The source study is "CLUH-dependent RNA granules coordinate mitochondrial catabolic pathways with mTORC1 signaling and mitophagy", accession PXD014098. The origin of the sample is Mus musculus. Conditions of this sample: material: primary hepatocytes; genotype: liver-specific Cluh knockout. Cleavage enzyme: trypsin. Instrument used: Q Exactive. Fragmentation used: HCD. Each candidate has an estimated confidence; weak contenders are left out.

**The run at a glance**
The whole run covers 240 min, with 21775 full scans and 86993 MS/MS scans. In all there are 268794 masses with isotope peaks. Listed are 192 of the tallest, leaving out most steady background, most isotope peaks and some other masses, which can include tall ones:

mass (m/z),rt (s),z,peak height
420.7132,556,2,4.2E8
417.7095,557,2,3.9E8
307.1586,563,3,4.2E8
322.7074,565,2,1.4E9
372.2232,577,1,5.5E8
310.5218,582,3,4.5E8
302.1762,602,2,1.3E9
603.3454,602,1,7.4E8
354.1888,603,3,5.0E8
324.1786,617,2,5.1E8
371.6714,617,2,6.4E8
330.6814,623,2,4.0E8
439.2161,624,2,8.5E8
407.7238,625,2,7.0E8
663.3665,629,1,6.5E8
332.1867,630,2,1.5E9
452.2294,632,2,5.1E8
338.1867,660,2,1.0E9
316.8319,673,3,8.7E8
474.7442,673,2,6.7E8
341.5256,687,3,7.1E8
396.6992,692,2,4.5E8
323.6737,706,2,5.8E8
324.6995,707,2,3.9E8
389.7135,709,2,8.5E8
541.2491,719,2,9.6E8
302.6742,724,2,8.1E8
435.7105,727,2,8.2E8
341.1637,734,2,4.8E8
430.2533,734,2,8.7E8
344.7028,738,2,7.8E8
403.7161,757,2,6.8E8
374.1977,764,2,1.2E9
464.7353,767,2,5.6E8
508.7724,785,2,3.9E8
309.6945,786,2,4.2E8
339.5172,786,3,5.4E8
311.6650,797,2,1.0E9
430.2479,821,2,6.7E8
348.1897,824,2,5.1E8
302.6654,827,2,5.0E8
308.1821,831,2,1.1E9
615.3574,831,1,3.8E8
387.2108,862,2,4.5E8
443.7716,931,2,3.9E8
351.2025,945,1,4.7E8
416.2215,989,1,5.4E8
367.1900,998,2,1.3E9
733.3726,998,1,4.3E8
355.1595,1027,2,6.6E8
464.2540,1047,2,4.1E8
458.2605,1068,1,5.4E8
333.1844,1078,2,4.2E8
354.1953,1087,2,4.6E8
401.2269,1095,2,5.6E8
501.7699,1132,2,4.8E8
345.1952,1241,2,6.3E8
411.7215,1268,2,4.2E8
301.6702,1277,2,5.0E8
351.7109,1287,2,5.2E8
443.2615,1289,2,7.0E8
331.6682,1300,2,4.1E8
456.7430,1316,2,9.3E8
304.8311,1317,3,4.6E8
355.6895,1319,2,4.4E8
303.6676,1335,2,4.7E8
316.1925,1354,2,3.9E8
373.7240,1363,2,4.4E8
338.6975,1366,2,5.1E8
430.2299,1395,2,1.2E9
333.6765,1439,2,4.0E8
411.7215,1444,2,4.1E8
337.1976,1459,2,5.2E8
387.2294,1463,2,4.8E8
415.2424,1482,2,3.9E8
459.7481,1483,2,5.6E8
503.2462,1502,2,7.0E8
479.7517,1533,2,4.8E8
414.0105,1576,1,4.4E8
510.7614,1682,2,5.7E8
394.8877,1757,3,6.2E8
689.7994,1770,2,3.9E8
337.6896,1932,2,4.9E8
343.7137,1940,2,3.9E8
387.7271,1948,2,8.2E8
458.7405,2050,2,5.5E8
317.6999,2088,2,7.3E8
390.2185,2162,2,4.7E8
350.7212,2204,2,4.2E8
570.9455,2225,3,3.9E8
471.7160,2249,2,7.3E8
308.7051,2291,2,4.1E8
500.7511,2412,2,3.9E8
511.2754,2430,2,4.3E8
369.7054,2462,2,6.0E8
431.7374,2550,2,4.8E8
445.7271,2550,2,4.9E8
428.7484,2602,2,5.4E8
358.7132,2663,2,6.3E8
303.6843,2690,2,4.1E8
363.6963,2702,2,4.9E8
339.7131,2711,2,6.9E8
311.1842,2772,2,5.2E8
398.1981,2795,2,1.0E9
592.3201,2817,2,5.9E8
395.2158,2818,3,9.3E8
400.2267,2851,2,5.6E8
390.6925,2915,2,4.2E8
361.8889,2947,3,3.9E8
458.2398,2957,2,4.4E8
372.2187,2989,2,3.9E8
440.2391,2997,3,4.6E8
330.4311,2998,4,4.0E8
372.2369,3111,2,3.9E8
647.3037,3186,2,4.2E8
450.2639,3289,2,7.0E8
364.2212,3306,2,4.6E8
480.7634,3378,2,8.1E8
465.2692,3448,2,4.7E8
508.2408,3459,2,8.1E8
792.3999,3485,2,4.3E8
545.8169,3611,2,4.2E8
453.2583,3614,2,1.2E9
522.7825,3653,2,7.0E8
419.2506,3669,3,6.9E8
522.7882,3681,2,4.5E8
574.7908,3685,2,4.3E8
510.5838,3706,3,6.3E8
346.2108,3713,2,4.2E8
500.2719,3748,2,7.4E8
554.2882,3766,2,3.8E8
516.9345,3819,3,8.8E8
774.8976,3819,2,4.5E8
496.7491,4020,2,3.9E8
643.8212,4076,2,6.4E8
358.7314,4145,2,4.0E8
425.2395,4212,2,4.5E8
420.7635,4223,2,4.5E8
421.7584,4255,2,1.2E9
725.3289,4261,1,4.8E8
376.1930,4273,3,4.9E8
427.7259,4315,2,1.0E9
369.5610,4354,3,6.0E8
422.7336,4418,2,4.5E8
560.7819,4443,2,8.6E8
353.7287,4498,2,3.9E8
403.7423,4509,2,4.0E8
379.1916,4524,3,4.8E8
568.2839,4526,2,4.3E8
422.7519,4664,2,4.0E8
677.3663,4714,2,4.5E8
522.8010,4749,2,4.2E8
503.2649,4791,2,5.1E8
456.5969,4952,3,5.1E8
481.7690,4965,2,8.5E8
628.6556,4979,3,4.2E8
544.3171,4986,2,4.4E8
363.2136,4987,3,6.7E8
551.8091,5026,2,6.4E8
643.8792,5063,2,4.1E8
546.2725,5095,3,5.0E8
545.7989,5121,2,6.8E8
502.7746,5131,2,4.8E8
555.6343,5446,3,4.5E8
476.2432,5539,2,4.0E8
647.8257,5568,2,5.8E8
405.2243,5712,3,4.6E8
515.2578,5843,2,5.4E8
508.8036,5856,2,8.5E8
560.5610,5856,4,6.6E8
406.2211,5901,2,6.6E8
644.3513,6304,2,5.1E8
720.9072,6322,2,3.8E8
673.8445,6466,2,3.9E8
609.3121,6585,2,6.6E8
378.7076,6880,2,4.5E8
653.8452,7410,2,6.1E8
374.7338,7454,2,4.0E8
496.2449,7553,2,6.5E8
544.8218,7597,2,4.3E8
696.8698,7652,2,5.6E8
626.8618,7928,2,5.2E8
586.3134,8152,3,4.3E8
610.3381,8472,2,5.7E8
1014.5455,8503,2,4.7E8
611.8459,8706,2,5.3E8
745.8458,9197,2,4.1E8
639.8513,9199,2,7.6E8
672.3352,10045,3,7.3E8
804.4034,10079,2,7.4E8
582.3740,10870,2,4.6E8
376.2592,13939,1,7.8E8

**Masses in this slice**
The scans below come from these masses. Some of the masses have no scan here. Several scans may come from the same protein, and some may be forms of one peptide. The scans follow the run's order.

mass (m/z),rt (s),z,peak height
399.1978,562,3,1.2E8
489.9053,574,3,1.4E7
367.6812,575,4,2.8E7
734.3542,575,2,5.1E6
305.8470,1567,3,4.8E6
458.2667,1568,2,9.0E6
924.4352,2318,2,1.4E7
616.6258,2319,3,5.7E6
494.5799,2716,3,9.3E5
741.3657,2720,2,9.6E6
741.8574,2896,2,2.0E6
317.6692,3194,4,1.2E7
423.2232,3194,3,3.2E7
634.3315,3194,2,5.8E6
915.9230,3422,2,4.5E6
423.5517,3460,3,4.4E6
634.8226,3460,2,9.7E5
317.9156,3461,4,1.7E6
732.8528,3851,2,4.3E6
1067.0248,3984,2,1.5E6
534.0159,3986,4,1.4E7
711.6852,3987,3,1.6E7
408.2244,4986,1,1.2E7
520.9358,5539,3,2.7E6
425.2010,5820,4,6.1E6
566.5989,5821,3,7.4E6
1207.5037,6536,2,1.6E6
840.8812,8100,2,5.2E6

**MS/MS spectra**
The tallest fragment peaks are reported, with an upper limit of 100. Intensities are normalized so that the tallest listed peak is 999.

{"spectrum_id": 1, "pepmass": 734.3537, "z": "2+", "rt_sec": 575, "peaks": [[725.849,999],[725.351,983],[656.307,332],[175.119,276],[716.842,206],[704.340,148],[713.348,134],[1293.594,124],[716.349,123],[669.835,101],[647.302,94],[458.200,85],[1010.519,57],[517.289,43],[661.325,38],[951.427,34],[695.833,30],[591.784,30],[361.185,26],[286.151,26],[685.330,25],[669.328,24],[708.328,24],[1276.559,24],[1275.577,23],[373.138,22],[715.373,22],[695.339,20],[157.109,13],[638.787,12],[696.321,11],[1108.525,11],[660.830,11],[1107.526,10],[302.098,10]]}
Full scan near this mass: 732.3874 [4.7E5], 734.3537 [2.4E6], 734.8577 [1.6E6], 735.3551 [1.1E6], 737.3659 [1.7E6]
Top candidate: ERGDINHERGER (confidence 99%)
Ions assigned:
m/z 725.85: precursor-NH3++
m/z 725.35: precursor-H2O++
m/z 175.12: y1
m/z 1293.59: b11
m/z 669.84: y11++
m/z 647.30: b11++
m/z 458.20: b4
m/z 1010.52: y8
m/z 517.29: y4
m/z 661.33: y11-NH3++
m/z 951.43: b8
m/z 591.78: y10++
m/z 361.19: y3
m/z 286.15: b2
m/z 685.33: b6
m/z 1276.56: b11-NH3
m/z 1275.58: b11-H2O
m/z 157.11: y1-H2O
m/z 638.79: b11-NH3++
m/z 1108.53: y9-NH3
m/z 660.83: y11-H2O++
m/z 1107.53: b9

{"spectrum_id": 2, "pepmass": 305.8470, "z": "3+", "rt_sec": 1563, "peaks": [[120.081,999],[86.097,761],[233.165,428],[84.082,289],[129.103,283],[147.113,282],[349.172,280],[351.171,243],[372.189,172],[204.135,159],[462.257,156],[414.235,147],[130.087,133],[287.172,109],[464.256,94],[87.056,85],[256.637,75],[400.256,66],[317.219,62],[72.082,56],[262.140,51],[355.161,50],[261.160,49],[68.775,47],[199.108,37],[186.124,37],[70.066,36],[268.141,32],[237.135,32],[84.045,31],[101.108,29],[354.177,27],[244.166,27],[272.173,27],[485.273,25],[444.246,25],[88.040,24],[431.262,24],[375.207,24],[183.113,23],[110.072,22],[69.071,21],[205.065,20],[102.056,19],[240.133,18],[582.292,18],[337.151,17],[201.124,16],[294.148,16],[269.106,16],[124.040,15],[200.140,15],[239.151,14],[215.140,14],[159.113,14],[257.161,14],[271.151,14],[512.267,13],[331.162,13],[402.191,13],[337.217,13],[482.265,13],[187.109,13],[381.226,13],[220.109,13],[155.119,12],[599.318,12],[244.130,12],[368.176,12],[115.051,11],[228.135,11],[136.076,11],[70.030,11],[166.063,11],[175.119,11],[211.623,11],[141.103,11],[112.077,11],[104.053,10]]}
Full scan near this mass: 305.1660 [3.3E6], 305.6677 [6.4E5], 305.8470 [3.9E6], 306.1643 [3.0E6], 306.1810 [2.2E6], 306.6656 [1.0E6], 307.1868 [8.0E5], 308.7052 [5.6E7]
Top candidate: KQDLNLGK (confidence 99%)
Ions assigned:
m/z 86.10: imm. L/I
m/z 84.08: imm. K-NH3
m/z 129.10: y1-H2O
m/z 147.11: y1
m/z 372.19: b3
m/z 204.14: y2
m/z 414.24: y4-NH3
m/z 130.09: y1-NH3
m/z 87.06: imm. N
m/z 317.22: y3
m/z 355.16: b3-NH3
m/z 186.12: y2-H2O
m/z 84.05: imm. Q-NH3
m/z 101.11: a1
m/z 354.18: b3-H2O
m/z 485.27: b4
m/z 88.04: imm. D
m/z 431.26: y4
m/z 240.13: b2-NH3
m/z 582.29: b5-NH3
m/z 239.15: b2-H2O
m/z 159.11: y3++
m/z 257.16: b2
m/z 187.11: y2-NH3
m/z 599.32: b5

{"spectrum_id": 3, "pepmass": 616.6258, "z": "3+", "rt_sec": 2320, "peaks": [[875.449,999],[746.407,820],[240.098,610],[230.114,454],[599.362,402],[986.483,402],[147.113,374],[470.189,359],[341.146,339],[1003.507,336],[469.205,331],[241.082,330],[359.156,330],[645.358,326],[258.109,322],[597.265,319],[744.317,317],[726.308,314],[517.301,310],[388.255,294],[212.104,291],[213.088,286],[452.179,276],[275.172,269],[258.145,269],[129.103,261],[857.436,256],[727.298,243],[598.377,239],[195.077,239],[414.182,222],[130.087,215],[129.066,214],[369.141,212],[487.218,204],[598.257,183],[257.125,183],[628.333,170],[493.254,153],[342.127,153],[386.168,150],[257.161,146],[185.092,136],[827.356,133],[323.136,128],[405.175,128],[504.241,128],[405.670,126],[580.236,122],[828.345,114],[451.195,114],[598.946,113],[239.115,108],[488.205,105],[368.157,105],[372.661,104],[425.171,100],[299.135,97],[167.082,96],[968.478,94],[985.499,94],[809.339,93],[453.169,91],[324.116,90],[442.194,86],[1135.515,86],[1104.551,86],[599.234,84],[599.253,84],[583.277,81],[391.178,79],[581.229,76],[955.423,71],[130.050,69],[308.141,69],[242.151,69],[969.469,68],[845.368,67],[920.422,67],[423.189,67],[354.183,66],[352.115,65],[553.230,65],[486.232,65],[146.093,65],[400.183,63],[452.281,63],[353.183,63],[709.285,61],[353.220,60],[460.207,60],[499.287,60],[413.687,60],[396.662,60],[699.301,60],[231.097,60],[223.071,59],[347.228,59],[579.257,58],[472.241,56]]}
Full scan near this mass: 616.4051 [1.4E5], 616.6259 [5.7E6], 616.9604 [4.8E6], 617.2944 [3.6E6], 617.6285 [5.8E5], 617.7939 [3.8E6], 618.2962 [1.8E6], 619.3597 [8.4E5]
Top candidate: QQETQETQETQELQK (confidence 99%)
Ions assigned:
m/z 875.45: y7
m/z 746.41: y6
m/z 240.10: b2-NH3
m/z 230.11: internal TQ
m/z 986.48: y8-NH3
m/z 147.11: y1
m/z 470.19: b4-NH3
m/z 341.15: internal QET-H2O
m/z 1003.51: y8
m/z 469.21: b4-H2O
m/z 359.16: internal QET
m/z 645.36: y5
m/z 258.11: internal QE
m/z 597.27: b5-H2O
m/z 744.32: b6
m/z 726.31: b6-H2O
m/z 517.30: y4
m/z 388.26: y3
m/z 212.10: internal TQ-H2O
m/z 213.09: internal ET-H2O
m/z 275.17: y2
m/z 258.15: y2-NH3
m/z 129.10: y1-H2O
m/z 857.44: y7-H2O
m/z 727.30: b6-NH3
m/z 130.09: y1-NH3
m/z 369.14: b3-NH3
m/z 487.22: b4
m/z 257.13: b2
m/z 628.33: y5-NH3
m/z 493.25: y8-H2O++
m/z 386.17: b3
m/z 257.16: y2-H2O
m/z 827.36: b7-H2O
m/z 828.35: b7-NH3
m/z 239.12: b2-H2O
m/z 368.16: b3-H2O
m/z 985.50: y8-H2O
m/z 1104.55: y9
m/z 242.15: internal LQ
m/z 845.37: b7
m/z 460.21: internal TQET
m/z 499.29: y4-H2O
m/z 231.10: internal ET
m/z 472.24: internal TQEL

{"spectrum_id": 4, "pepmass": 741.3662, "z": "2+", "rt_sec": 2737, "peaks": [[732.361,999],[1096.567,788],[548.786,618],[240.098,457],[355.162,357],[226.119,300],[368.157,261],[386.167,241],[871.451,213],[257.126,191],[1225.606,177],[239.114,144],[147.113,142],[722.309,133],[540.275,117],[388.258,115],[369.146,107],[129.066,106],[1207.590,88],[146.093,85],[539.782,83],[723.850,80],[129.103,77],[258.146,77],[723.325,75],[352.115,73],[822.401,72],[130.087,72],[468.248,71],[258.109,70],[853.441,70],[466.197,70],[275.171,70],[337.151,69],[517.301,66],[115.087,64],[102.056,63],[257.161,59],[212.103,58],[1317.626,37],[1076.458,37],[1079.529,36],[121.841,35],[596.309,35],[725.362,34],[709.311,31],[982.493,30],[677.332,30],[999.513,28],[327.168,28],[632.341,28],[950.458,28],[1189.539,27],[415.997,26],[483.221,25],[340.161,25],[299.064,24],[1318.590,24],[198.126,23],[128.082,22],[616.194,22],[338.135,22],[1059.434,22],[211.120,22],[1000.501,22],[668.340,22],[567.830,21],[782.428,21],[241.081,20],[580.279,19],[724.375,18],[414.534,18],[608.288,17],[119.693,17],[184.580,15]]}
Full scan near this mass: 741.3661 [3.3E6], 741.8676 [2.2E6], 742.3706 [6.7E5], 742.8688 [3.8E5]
Top candidate: QQEPQEPQELQK (confidence 99%)
Ions assigned:
m/z 732.36: precursor-H2O++
m/z 1096.57: y9
m/z 548.79: y9++
m/z 240.10: b2-NH3
m/z 355.16: internal QEP
m/z 226.12: internal PQ
m/z 368.16: b3-H2O
m/z 386.17: b3
m/z 871.45: y7
m/z 257.13: b2
m/z 1225.61: y10
m/z 239.11: b2-H2O
m/z 147.11: y1
m/z 722.31: b6-H2O
m/z 540.28: y9-NH3++
m/z 388.26: y3
m/z 369.15: b3-NH3
m/z 1207.59: y10-H2O
m/z 539.78: y9-H2O++
m/z 129.10: y1-H2O
m/z 258.15: y2-NH3
m/z 130.09: y1-NH3
m/z 468.25: internal PQEL
m/z 258.11: internal QE
m/z 853.44: y7-H2O
m/z 466.20: b4-NH3
m/z 275.17: y2
m/z 337.15: internal QEP-H2O
m/z 517.30: y4
m/z 102.06: imm. E
m/z 257.16: y2-H2O
m/z 1317.63: b11-H2O
m/z 1076.46: b9-H2O
m/z 1079.53: y9-NH3
m/z 596.31: internal PQELQ
m/z 982.49: y8-NH3
m/z 677.33: y11++
m/z 999.51: y8
m/z 1189.54: b10-H2O
m/z 483.22: b4
m/z 1318.59: b11-NH3
m/z 198.13: internal PQ-CO
m/z 668.34: y11-H2O++

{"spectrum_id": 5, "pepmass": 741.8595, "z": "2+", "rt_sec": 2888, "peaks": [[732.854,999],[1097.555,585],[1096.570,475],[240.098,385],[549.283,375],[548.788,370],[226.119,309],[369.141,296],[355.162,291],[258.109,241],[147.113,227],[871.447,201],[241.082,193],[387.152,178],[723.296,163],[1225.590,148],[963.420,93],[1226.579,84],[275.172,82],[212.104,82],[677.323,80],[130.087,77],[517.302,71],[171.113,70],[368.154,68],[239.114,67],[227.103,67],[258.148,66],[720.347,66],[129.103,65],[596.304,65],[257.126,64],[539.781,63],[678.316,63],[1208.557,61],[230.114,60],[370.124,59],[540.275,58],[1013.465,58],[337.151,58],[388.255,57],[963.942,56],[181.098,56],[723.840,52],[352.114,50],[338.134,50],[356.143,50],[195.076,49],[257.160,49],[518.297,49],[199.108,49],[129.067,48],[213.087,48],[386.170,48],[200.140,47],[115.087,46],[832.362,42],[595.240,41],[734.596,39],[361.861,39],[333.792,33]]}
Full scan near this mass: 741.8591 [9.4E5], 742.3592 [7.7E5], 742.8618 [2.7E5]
Compared with scan 4, this peptide measures about 0.99 Da heavier. Shared peaks include that scan's y1, y2, y3, y4, y7, y9 and y9++. Moved by the same mass: scan 4's b2 to 258.11, b3 to 387.15.
Top candidate: QQ[+0.9840]EPQEPQELQK (confidence 75%); alternatively Q[+0.9840]QEPQEPQELQK (confidence 25%)
The doubt is over which residue is modified.
Ions assigned (first sequence):
m/z 732.85: precursor-H2O++
m/z 1096.57: y9
m/z 240.10: b2-H2O
m/z 548.79: y9++
m/z 226.12: internal PQ
m/z 369.14: b3-H2O
m/z 355.16: internal EPQ
m/z 258.11: b2
m/z 147.11: y1
m/z 871.45: y7
m/z 241.08: b2-NH3
m/z 387.15: b3
m/z 723.30: b6-H2O
m/z 275.17: y2
m/z 130.09: y1-NH3
m/z 517.30: y4
m/z 227.10: internal EP
m/z 258.15: y2-NH3
m/z 129.10: y1-H2O
m/z 596.30: internal PQELQ
m/z 539.78: y9-H2O++
m/z 1208.56: b10
m/z 230.11: a2
m/z 370.12: b3-NH3
m/z 540.28: y9-NH3++
m/z 337.15: internal EPQ-H2O
m/z 388.26: y3
m/z 338.13: internal Q[+0.9840]EP-H2O
m/z 356.14: internal Q[+0.9840]EP
m/z 257.16: y2-H2O
m/z 199.11: internal EP-CO
m/z 595.24: b5-NH3

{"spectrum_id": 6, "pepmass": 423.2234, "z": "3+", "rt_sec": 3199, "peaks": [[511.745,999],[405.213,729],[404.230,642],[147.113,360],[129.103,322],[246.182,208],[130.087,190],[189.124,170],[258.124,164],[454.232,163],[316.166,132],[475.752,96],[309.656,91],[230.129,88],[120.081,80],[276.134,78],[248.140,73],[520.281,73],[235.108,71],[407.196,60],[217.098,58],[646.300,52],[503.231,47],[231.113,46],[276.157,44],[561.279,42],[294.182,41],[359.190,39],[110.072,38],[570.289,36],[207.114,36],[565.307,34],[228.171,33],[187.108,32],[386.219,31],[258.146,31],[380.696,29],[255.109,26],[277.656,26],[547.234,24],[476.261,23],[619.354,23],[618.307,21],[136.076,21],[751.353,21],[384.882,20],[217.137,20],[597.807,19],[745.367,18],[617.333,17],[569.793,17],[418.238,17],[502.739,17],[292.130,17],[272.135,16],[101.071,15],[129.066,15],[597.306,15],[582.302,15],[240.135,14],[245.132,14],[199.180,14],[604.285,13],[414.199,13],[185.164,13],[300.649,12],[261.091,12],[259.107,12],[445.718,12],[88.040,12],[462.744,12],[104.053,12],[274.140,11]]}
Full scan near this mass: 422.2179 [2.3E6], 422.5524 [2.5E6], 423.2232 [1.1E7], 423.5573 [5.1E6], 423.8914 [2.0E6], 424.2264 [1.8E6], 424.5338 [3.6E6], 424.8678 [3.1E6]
Top candidate: DRFQGRFDVK (confidence 99%)
Ions assigned:
m/z 511.75: b8++
m/z 147.11: y1
m/z 129.10: y1-H2O
m/z 246.18: y2
m/z 130.09: y1-NH3
m/z 454.23: b7++
m/z 120.08: imm. F
m/z 503.23: b8-NH3++
m/z 561.28: b9++
m/z 228.17: y2-H2O
m/z 380.70: b6++
m/z 255.11: b2-NH3
m/z 384.88: y9+++
m/z 502.74: b8-H2O++
m/z 272.14: b2
m/z 101.07: imm. Q
m/z 604.29: b5
m/z 445.72: b7-NH3++
m/z 88.04: a1
Likely interfering peptide: AGM[+15.9949]RDVVLMEK/3 at m/z 422.22, with b2 129.07, y2 276.16, y3 407.20, y4 520.28, b5 547.23, y5 619.35, b6 646.30, b7 745.37

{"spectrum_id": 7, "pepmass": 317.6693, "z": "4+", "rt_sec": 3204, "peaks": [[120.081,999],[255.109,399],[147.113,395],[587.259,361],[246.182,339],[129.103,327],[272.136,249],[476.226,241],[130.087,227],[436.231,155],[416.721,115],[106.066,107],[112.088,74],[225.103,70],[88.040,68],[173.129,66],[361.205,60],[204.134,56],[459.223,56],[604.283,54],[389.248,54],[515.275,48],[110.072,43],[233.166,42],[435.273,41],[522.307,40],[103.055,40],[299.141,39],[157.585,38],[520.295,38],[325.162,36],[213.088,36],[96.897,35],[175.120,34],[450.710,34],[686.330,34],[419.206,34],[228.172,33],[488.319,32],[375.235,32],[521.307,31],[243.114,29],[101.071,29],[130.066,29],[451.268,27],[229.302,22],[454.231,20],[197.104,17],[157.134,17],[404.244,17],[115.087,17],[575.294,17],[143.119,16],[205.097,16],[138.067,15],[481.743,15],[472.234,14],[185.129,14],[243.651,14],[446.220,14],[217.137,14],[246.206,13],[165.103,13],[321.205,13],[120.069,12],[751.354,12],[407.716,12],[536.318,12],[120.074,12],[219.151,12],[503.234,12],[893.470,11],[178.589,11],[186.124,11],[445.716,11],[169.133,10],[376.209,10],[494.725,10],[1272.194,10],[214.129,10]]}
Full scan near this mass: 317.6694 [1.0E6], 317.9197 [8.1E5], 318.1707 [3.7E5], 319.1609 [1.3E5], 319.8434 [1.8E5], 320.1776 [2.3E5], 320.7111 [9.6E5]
Same neutral mass as scan 6, in a different charge state and at about the same time. The peaks in common include scan 6's b2, b5, b7++, y1 and y2.
Top candidate: DRFQGRFDVK (confidence 98%)
Ions assigned:
m/z 120.08: imm. F
m/z 255.11: b2-NH3
m/z 147.11: y1
m/z 587.26: b5-NH3
m/z 246.18: y2
m/z 129.10: y1-H2O
m/z 272.14: b2
m/z 476.23: internal GRFD
m/z 130.09: y1-NH3
m/z 416.72: y7-NH3++
m/z 112.09: imm. R-NH3
m/z 88.04: a1
m/z 361.21: y3
m/z 604.28: b5
m/z 419.21: b3
m/z 228.17: y2-H2O
m/z 101.07: imm. Q
m/z 454.23: b7++
m/z 503.23: b8-NH3++
m/z 445.72: b7-NH3++
m/z 214.13: internal GR

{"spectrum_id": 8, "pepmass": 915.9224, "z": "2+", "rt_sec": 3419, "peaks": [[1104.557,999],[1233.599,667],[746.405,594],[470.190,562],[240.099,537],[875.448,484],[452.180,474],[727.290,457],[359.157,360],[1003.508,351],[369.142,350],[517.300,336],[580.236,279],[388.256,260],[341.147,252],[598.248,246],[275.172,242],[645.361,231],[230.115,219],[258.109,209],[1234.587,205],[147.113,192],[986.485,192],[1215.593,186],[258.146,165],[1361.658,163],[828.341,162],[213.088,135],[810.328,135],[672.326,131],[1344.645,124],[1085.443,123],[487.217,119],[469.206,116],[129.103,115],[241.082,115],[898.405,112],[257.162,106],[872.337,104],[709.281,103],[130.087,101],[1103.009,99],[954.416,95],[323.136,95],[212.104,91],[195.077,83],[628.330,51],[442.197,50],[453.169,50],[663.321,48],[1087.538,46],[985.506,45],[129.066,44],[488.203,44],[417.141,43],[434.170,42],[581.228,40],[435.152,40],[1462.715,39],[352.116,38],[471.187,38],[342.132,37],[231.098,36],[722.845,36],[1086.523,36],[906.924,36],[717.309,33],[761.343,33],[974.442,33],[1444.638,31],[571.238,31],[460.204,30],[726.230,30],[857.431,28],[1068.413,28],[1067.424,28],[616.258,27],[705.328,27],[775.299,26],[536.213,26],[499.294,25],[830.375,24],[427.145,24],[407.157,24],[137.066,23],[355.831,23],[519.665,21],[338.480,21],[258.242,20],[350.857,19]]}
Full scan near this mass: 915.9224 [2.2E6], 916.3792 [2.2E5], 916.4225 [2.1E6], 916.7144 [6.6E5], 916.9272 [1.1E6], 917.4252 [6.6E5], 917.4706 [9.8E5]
Relative to scan 3, the neutral mass is about 17.03 Da lighter. Shared peaks include that scan's y2, y3, y4, y5, y6, y7, y8 and y9. Shifted by that mass: that scan's b2 to 240.10, b3 to 369.14, b4 to 470.19, b6 to 727.29, b7 to 828.34.
Top candidate: [-17.0265]-QQETQETQETQELQK (confidence 99%)
Ions assigned:
m/z 1104.56: y9
m/z 1233.60: y10
m/z 746.41: y6
m/z 470.19: b4
m/z 240.10: b2
m/z 875.45: y7
m/z 452.18: b4-H2O
m/z 727.29: b6
m/z 359.16: internal QET
m/z 1003.51: y8
m/z 369.14: b3
m/z 517.30: y4
m/z 580.24: b5-H2O
m/z 388.26: y3
m/z 341.15: a3
m/z 598.25: b5
m/z 275.17: y2
m/z 645.36: y5
m/z 230.12: internal TQ
m/z 258.11: internal QE
m/z 147.11: y1
m/z 986.49: y8-NH3
m/z 1215.59: y10-H2O
m/z 258.15: y2-NH3
m/z 1361.66: y11
m/z 828.34: b7
m/z 213.09: internal ET-H2O
m/z 810.33: b7-H2O
m/z 672.33: y11-H2O++
m/z 1085.44: b9
m/z 487.22: internal QETQ
m/z 129.10: y1-H2O
m/z 257.16: y2-H2O
m/z 709.28: b6-H2O
m/z 130.09: y1-NH3
m/z 212.10: a2
m/z 628.33: y5-NH3
m/z 442.20: a4
m/z 1087.54: y9-NH3
m/z 985.51: y8-H2O
m/z 488.20: internal ETQE
m/z 581.23: b5-NH3
m/z 1462.72: y12
m/z 352.12: b3-NH3
m/z 231.10: internal ET
m/z 722.85: y12-H2O++
m/z 906.92: precursor-H2O++
m/z 460.20: internal TQET
m/z 857.43: y7-H2O
m/z 1068.41: b9-NH3
m/z 1067.42: b9-H2O
m/z 499.29: y4-H2O

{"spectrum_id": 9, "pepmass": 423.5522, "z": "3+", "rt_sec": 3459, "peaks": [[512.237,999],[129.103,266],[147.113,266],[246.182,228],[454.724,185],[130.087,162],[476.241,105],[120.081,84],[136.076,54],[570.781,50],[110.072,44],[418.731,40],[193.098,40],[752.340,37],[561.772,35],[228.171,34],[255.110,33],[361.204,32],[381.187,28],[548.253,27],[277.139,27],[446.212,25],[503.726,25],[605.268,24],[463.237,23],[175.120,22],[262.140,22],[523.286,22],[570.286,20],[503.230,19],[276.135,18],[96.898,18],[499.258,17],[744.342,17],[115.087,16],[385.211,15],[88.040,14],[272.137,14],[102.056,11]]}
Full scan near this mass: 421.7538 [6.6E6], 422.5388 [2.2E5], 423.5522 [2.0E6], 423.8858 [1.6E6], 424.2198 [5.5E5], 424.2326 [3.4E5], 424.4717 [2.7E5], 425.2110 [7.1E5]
Against scan 6, this peptide measures about 0.99 Da heavier. The peaks in common include that scan's b2, y1 and y2. Shifted by that mass, divided by the ion's charge: scan 6's b5 to 605.27, b6++ to 381.19, b7++ to 454.72, b8++ to 512.24, b9++ to 561.77.
Top candidate: DRFQ[+0.9840]GRFDVK (confidence 95%)
Ions assigned:
m/z 512.24: b8++
m/z 129.10: y1-H2O
m/z 147.11: y1
m/z 246.18: y2
m/z 454.72: b7++
m/z 130.09: y1-NH3
m/z 120.08: imm. F
m/z 561.77: b9++
m/z 228.17: y2-H2O
m/z 255.11: b2-NH3
m/z 361.20: y3
m/z 381.19: b6++
m/z 548.25: b4
m/z 446.21: b7-NH3++
m/z 503.73: b8-NH3++
m/z 605.27: b5
m/z 503.23: b8-H2O++
m/z 499.26: y8++
m/z 744.34: b6-NH3
m/z 385.21: y9+++
m/z 88.04: a1
m/z 272.14: b2

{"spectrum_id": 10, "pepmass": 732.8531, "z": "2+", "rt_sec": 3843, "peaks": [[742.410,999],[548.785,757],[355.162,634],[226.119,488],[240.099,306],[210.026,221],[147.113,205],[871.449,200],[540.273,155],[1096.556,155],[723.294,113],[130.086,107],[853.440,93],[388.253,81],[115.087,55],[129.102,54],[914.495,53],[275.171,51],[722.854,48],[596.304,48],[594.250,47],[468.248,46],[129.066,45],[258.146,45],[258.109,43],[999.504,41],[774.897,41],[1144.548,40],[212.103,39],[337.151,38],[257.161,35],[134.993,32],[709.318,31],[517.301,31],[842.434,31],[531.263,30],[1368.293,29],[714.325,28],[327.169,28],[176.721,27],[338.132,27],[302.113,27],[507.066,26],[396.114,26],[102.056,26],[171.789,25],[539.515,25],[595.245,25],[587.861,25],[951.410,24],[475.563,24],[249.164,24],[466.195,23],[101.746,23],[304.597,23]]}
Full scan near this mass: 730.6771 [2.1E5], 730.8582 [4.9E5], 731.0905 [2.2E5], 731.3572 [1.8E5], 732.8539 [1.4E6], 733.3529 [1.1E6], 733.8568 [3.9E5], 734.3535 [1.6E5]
Against scan 4, the neutral mass is about 17.03 Da lighter. The peaks in common include scan 4's y1, y2, y3, y4, y7, y8, y9 and y9++. Moved by the same mass: scan 4's b2 to 240.10, b4 to 466.20.
Top candidate: [-17.0265]-QQEPQEPQELQK (confidence 99%)
Ions assigned:
m/z 742.41: y6
m/z 548.79: y9++
m/z 355.16: internal QEP
m/z 226.12: internal PQ
m/z 240.10: b2
m/z 147.11: y1
m/z 871.45: y7
m/z 540.27: y9-NH3++
m/z 1096.56: y9
m/z 723.29: b6
m/z 130.09: y1-NH3
m/z 853.44: y7-H2O
m/z 388.25: y3
m/z 129.10: y1-H2O
m/z 275.17: y2
m/z 596.30: internal PQELQ
m/z 594.25: b5
m/z 468.25: internal PQEL
m/z 258.15: y2-NH3
m/z 258.11: internal QE
m/z 999.50: y8
m/z 212.10: a2
m/z 337.15: internal QEP-H2O
m/z 257.16: y2-H2O
m/z 709.32: internal PQEPQE
m/z 517.30: y4
m/z 102.06: imm. E
m/z 466.20: b4

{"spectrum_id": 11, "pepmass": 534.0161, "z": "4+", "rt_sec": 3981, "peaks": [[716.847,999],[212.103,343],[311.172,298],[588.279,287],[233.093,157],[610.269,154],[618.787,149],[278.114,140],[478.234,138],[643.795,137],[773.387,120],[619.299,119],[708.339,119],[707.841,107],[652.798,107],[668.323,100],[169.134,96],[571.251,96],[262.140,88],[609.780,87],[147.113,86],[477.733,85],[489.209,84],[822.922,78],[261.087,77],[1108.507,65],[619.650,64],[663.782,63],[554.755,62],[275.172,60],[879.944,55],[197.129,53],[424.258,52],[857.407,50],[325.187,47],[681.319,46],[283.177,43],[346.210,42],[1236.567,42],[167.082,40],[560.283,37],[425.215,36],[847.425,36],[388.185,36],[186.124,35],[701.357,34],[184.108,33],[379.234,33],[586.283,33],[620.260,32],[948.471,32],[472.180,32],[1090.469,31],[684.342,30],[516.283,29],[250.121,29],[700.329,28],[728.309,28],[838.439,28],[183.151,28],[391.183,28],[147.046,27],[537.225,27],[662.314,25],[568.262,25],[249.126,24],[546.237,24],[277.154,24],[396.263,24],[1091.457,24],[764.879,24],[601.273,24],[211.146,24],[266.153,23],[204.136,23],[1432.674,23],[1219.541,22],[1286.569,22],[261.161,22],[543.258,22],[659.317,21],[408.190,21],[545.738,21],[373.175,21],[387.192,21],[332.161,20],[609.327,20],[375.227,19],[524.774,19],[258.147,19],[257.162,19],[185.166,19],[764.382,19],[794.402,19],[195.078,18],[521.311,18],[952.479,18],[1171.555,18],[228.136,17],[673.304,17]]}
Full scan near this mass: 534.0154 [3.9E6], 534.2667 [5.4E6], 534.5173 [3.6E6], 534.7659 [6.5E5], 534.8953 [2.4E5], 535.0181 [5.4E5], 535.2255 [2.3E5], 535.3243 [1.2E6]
Top candidate: YNPNVLPVQC[+57.0215]TGKRDEDK (confidence 99%)
Ions assigned:
m/z 716.85: y12++
m/z 212.10: internal NP
m/z 311.17: internal PNV
m/z 588.28: b5
m/z 610.27: y10-NH3++
m/z 618.79: y10++
m/z 278.11: b2
m/z 478.23: y12+++
m/z 773.39: y13++
m/z 708.34: y12-NH3++
m/z 707.84: y12-H2O++
m/z 668.32: y11++
m/z 169.13: internal PV-CO
m/z 571.25: b5-NH3
m/z 262.14: y2
m/z 609.78: y10-H2O++
m/z 147.11: y1
m/z 489.21: b4
m/z 822.92: y14++
m/z 261.09: b2-NH3
m/z 1108.51: y9
m/z 554.76: y9++
m/z 879.94: y15++
m/z 197.13: internal PV
m/z 424.26: internal PNVL
m/z 325.19: internal PVQ
m/z 1236.57: y10
m/z 560.28: a5
m/z 425.22: internal NPNV
m/z 847.43: y7
m/z 186.12: internal GK
m/z 701.36: b6
m/z 184.11: internal NP-CO
m/z 948.47: y8
m/z 472.18: b4-NH3
m/z 684.34: b6-NH3
m/z 250.12: a2
m/z 183.15: internal LP-CO
m/z 391.18: y3
m/z 662.31: y5
m/z 764.88: y13-NH3++
m/z 211.15: internal LP
m/z 1432.67: y12
m/z 1219.54: y10-NH3
m/z 659.32: y11-H2O++
m/z 373.18: y3-H2O
m/z 387.19: y6-NH3++
m/z 764.38: y13-H2O++
m/z 521.31: internal PNVLP
m/z 228.14: internal VQ

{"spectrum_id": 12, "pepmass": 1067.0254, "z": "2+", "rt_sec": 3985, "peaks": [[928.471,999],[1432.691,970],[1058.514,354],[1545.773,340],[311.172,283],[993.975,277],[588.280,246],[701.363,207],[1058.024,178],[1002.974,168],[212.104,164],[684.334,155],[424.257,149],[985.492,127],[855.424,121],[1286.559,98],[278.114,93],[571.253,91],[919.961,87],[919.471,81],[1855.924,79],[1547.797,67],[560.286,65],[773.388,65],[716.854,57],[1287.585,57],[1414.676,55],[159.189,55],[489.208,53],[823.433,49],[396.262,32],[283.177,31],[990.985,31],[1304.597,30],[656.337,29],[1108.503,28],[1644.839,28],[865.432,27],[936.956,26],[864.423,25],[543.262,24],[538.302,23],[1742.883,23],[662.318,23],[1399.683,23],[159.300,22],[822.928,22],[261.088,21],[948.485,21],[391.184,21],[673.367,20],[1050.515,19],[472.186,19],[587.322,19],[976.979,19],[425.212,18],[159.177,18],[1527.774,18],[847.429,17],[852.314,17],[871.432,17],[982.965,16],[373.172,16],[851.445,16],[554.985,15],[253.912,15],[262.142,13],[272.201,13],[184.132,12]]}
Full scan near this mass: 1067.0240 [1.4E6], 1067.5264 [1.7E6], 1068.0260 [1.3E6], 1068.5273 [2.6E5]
The same neutral mass as scan 11, in a different charge state and at about the same time. Shared peaks include scan 11's y5, y7, y8, y9, y12, y12++, y13++ and y14++.
Top candidate: YNPNVLPVQC[+57.0215]TGKRDEDK (confidence 99%)
Ions assigned:
m/z 928.47: y16++
m/z 1432.69: y12
m/z 1058.51: precursor-NH3++
m/z 1545.77: y13
m/z 311.17: internal PNV
m/z 993.98: b17++
m/z 588.28: b5
m/z 701.36: b6
m/z 1058.02: precursor-H2O++
m/z 212.10: internal NP
m/z 684.33: b6-NH3
m/z 424.26: internal PNVL
m/z 985.49: y17++
m/z 278.11: b2
m/z 571.25: b5-NH3
m/z 919.96: y16-NH3++
m/z 919.47: y16-H2O++
m/z 1855.92: y16
m/z 560.29: a5
m/z 773.39: y13++
m/z 716.85: y12++
m/z 1414.68: y12-H2O
m/z 489.21: b4
m/z 1108.50: y9
m/z 1644.84: y14
m/z 1742.88: b15
m/z 662.32: y5
m/z 822.93: y14++
m/z 261.09: b2-NH3
m/z 948.49: y8
m/z 391.18: y3
m/z 673.37: a6
m/z 472.19: b4-NH3
m/z 976.98: y17-NH3++
m/z 425.21: internal NPNV
m/z 1527.77: y13-H2O
m/z 847.43: y7
m/z 871.43: y15-NH3++
m/z 373.17: y3-H2O
m/z 262.14: y2

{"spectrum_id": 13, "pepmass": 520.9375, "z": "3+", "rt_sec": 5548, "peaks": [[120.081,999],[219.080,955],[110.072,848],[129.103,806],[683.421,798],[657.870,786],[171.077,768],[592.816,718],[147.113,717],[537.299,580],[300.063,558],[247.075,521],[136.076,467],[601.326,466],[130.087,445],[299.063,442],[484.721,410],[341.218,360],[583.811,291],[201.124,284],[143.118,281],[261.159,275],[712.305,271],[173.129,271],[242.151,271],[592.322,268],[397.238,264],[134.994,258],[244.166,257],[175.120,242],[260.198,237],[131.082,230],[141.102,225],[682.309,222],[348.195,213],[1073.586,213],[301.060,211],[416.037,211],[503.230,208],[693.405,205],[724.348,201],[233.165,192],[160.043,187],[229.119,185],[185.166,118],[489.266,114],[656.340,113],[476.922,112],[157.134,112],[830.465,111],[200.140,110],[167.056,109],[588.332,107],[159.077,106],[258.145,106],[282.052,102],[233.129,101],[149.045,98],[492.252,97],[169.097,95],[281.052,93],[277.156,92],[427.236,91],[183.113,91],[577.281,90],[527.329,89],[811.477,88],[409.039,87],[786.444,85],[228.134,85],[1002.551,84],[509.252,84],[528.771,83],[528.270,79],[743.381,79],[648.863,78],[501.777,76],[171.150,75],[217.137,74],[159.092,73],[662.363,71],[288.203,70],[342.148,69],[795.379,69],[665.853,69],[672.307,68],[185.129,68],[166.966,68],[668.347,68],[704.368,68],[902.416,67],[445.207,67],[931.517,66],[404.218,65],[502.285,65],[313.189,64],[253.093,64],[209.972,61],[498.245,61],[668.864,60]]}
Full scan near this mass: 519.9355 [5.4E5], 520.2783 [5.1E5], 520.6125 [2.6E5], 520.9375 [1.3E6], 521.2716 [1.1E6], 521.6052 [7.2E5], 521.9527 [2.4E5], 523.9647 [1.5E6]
Top candidate: DMLQAATHYRLNK (confidence 99%)
Ions assigned:
m/z 219.08: a2
m/z 110.07: imm. H
m/z 129.10: y1-H2O
m/z 657.87: y11++
m/z 592.82: y10-NH3++
m/z 147.11: y1
m/z 537.30: y9++
m/z 247.08: b2
m/z 136.08: imm. Y
m/z 601.33: y10++
m/z 130.09: y1-NH3
m/z 261.16: y2
m/z 592.32: y10-H2O++
m/z 131.08: y2++
m/z 1073.59: y9
m/z 693.41: y5
m/z 830.47: y6
m/z 1002.55: y8
m/z 648.86: y11-H2O++
m/z 501.78: y8++
m/z 342.15: b3-H2O
m/z 931.52: y7
m/z 313.19: internal LQA

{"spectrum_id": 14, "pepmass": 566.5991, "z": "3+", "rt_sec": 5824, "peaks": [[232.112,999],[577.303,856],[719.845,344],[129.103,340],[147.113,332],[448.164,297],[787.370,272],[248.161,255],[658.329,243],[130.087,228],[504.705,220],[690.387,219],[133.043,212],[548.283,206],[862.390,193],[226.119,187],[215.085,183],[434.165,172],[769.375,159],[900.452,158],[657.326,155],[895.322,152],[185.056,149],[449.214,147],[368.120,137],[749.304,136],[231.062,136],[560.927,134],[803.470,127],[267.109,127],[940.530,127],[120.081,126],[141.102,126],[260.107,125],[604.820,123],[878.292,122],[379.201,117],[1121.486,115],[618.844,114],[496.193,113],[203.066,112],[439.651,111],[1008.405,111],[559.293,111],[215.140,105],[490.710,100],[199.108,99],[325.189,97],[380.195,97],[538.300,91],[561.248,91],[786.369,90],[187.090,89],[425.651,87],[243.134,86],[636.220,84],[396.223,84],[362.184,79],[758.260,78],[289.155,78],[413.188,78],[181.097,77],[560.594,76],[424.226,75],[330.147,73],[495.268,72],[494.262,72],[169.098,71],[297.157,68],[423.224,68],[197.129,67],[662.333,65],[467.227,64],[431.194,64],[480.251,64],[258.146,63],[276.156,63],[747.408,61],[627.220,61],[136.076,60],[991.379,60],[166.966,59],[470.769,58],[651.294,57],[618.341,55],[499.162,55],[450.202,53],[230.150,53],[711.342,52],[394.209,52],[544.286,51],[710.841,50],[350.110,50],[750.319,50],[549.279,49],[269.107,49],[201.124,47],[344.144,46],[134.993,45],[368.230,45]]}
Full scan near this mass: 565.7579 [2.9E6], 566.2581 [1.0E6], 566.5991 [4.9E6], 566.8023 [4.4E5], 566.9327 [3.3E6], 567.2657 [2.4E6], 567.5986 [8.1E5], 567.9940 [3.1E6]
Top candidate: C[+57.0215]VDDHMHLIPTMTK (confidence 99%)
Ions assigned:
m/z 232.11: a2
m/z 577.30: y5
m/z 719.85: y12++
m/z 129.10: y1-H2O
m/z 147.11: y1
m/z 448.16: b7++
m/z 248.16: y2
m/z 130.09: y1-NH3
m/z 504.71: b8++
m/z 690.39: y6
m/z 133.04: a1
m/z 769.38: y13++
m/z 895.32: b7
m/z 368.12: internal DDH
m/z 231.06: internal DD
m/z 560.93: precursor-NH3+++
m/z 803.47: y7
m/z 940.53: y8
m/z 260.11: b2
m/z 604.82: y10++
m/z 379.20: y3
m/z 1121.49: b9
m/z 203.07: internal DD-CO
m/z 1008.41: b8
m/z 559.29: y5-H2O
m/z 199.11: internal PT
m/z 561.25: b9++
m/z 758.26: b6
m/z 289.16: y5++
m/z 181.10: y3-H2O++
m/z 560.59: precursor-H2O+++
m/z 330.15: internal PTM
m/z 662.33: y11++
m/z 431.19: internal PTMT
m/z 480.25: y4
m/z 627.22: b5
m/z 470.77: y8++
m/z 651.29: b11-H2O++
m/z 499.16: internal DDHM
m/z 230.15: y2-H2O
m/z 711.34: y12-H2O++ 13C
m/z 710.84: y12-H2O++
m/z 269.11: internal HM

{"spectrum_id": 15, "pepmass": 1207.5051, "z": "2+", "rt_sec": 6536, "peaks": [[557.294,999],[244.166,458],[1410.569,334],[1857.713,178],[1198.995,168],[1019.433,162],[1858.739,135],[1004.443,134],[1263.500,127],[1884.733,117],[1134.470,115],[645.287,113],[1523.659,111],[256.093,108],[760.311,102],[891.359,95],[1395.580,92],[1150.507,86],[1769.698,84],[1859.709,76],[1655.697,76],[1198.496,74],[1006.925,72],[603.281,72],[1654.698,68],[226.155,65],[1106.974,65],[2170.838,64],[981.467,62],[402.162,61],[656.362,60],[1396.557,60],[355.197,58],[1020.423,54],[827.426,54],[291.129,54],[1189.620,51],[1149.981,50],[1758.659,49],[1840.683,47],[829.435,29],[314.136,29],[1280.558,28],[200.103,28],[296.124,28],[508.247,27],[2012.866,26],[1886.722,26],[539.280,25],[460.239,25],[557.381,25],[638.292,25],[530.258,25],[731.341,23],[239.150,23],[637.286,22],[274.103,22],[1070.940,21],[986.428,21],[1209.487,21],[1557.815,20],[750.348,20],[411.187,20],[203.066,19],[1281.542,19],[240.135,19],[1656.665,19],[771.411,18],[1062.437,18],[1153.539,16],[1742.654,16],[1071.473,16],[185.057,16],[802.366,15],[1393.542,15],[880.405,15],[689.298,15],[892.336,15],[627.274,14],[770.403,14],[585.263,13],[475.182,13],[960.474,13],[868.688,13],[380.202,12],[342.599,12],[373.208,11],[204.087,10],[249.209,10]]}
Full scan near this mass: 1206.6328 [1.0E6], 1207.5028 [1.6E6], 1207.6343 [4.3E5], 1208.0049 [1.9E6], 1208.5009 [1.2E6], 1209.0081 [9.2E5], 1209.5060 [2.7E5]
Top candidate: unknown

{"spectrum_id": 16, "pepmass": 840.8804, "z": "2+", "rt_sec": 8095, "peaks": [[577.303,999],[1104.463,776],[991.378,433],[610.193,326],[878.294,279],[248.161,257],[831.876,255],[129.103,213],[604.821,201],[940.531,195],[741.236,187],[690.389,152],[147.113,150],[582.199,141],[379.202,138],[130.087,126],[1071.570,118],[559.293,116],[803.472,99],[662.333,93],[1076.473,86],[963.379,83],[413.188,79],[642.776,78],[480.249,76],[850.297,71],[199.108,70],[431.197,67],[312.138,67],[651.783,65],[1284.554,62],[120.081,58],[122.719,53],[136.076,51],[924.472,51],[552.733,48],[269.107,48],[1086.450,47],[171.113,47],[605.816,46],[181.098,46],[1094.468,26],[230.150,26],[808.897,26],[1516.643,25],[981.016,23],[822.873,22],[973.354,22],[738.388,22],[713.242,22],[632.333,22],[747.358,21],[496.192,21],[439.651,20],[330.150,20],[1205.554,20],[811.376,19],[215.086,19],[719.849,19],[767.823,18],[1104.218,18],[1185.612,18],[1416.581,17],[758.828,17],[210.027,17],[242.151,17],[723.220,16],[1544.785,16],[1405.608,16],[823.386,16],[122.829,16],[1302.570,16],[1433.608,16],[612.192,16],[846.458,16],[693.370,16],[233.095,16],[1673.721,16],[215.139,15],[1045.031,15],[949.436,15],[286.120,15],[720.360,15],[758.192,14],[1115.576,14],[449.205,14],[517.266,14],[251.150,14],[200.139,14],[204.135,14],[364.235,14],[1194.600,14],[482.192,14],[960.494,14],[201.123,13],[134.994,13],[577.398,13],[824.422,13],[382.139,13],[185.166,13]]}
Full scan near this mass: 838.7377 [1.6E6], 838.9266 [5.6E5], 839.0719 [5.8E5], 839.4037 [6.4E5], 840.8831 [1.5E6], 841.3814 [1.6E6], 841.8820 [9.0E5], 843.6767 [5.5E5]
Against scan 14, this peptide measures about 17.03 Da lighter. Recurring here: that scan's y4, y5, y6, y7, y8, y10++, y11++ and y12++. Shifted by that mass, divided by the ion's charge: that scan's b5 to 610.19, b6 to 741.24, b7 to 878.29, b7++ to 439.65, b8 to 991.38.
Top candidate: C[+39.9949]VDDHMHLIPTMTK (confidence 75%)
Ions assigned:
m/z 577.30: y5
m/z 1104.46: b9
m/z 991.38: b8
m/z 610.19: b5
m/z 878.29: b7
m/z 248.16: y2
m/z 831.88: precursor-H2O++
m/z 129.10: y1-H2O
m/z 604.82: y10++
m/z 940.53: y8
m/z 741.24: b6
m/z 690.39: y6
m/z 147.11: y1
m/z 582.20: a5
m/z 379.20: y3
m/z 130.09: y1-NH3
m/z 1071.57: y9
m/z 559.29: y5-H2O
m/z 803.47: y7
m/z 662.33: y11++
m/z 1076.47: a9
m/z 963.38: a8
m/z 642.78: b11-H2O++
m/z 480.25: y4
m/z 850.30: a7
m/z 199.11: internal PT
m/z 431.20: internal PTMT
m/z 312.14: internal PTM-H2O
m/z 651.78: b11++
m/z 1284.55: b11-H2O
m/z 552.73: b9++
m/z 269.11: internal HM
m/z 1086.45: b9-H2O
m/z 171.11: internal PT-CO
m/z 181.10: internal PT-H2O
m/z 230.15: y2-H2O
m/z 1516.64: b13-H2O
m/z 713.24: a6
m/z 496.19: b8++
m/z 439.65: b7++
m/z 330.15: internal PTM
m/z 215.09: a2
m/z 719.85: y12++
m/z 767.82: b13++
m/z 758.83: b13-H2O++
m/z 723.22: b6-H2O
m/z 1405.61: a12
m/z 1302.57: b11
m/z 1433.61: b12
m/z 233.10: internal TM
m/z 251.15: internal HL
m/z 364.24: internal HLI

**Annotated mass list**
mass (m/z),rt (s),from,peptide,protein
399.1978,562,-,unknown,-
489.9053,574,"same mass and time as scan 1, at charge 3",ERGDINHERGER,Atp1b1
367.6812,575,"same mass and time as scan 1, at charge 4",ERGDINHERGER,Atp1b1
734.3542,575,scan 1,ERGDINHERGER,Atp1b1
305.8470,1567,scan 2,KQDLNLGK,Ifi27l2b
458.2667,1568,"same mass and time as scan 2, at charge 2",KQDLNLGK,Ifi27l2b
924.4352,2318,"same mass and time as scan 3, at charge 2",QQETQETQETQELQK,Ifi27l2b
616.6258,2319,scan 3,QQETQETQETQELQK,Ifi27l2b
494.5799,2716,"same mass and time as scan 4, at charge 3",QQEPQEPQELQK,Ifi27l2b
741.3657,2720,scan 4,QQEPQEPQELQK,Ifi27l2b
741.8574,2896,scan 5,QQ[+0.9840]EPQEPQELQK (site uncertain),Ifi27l2b
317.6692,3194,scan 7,DRFQGRFDVK,Atp1b1
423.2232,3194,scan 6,DRFQGRFDVK,Atp1b1
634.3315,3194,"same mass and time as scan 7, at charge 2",DRFQGRFDVK,Atp1b1
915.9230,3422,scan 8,[-17.0265]-QQETQETQETQELQK,Ifi27l2b
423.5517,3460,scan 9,DRFQ[+0.9840]GRFDVK,Atp1b1
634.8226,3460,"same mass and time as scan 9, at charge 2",DRFQ[+0.9840]GRFDVK,Atp1b1
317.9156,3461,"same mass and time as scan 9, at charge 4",DRFQ[+0.9840]GRFDVK,Atp1b1
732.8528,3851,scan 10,[-17.0265]-QQEPQEPQELQK,Ifi27l2b
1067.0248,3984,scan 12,YNPNVLPVQC[+57.0215]TGKRDEDK,Atp1b1
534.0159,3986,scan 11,YNPNVLPVQC[+57.0215]TGKRDEDK,Atp1b1
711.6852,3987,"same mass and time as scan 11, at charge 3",YNPNVLPVQC[+57.0215]TGKRDEDK,Atp1b1
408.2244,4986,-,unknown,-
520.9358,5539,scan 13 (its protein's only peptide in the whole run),DMLQAATHYRLNK,Nup133 (rests on one peptide)
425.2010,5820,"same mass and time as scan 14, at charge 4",C[+57.0215]VDDHMHLIPTMTK,Fam136a
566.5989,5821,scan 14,C[+57.0215]VDDHMHLIPTMTK,Fam136a
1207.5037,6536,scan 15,unknown,-
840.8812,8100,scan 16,C[+39.9949]VDDHMHLIPTMTK (uncertain),"Fam136a, if the peptide is right"

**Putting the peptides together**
- Scans 1, 6, 7, 9, 11 and 12: 3 peptides of Sodium/potassium-transporting ATPase subunit beta-1 (Atp1b1, P14094). These scans cover residues 135-146, 205-222 and 290-299 of its 304 residues.
- Scans 2, 3, 4, 5, 8 and 10: 3 peptides of Interferon alpha-inducible protein 27-like protein 2B (Ifi27l2b, Q8VC49). These scans cover residues 122-129 and 248-274 of its 283 residues.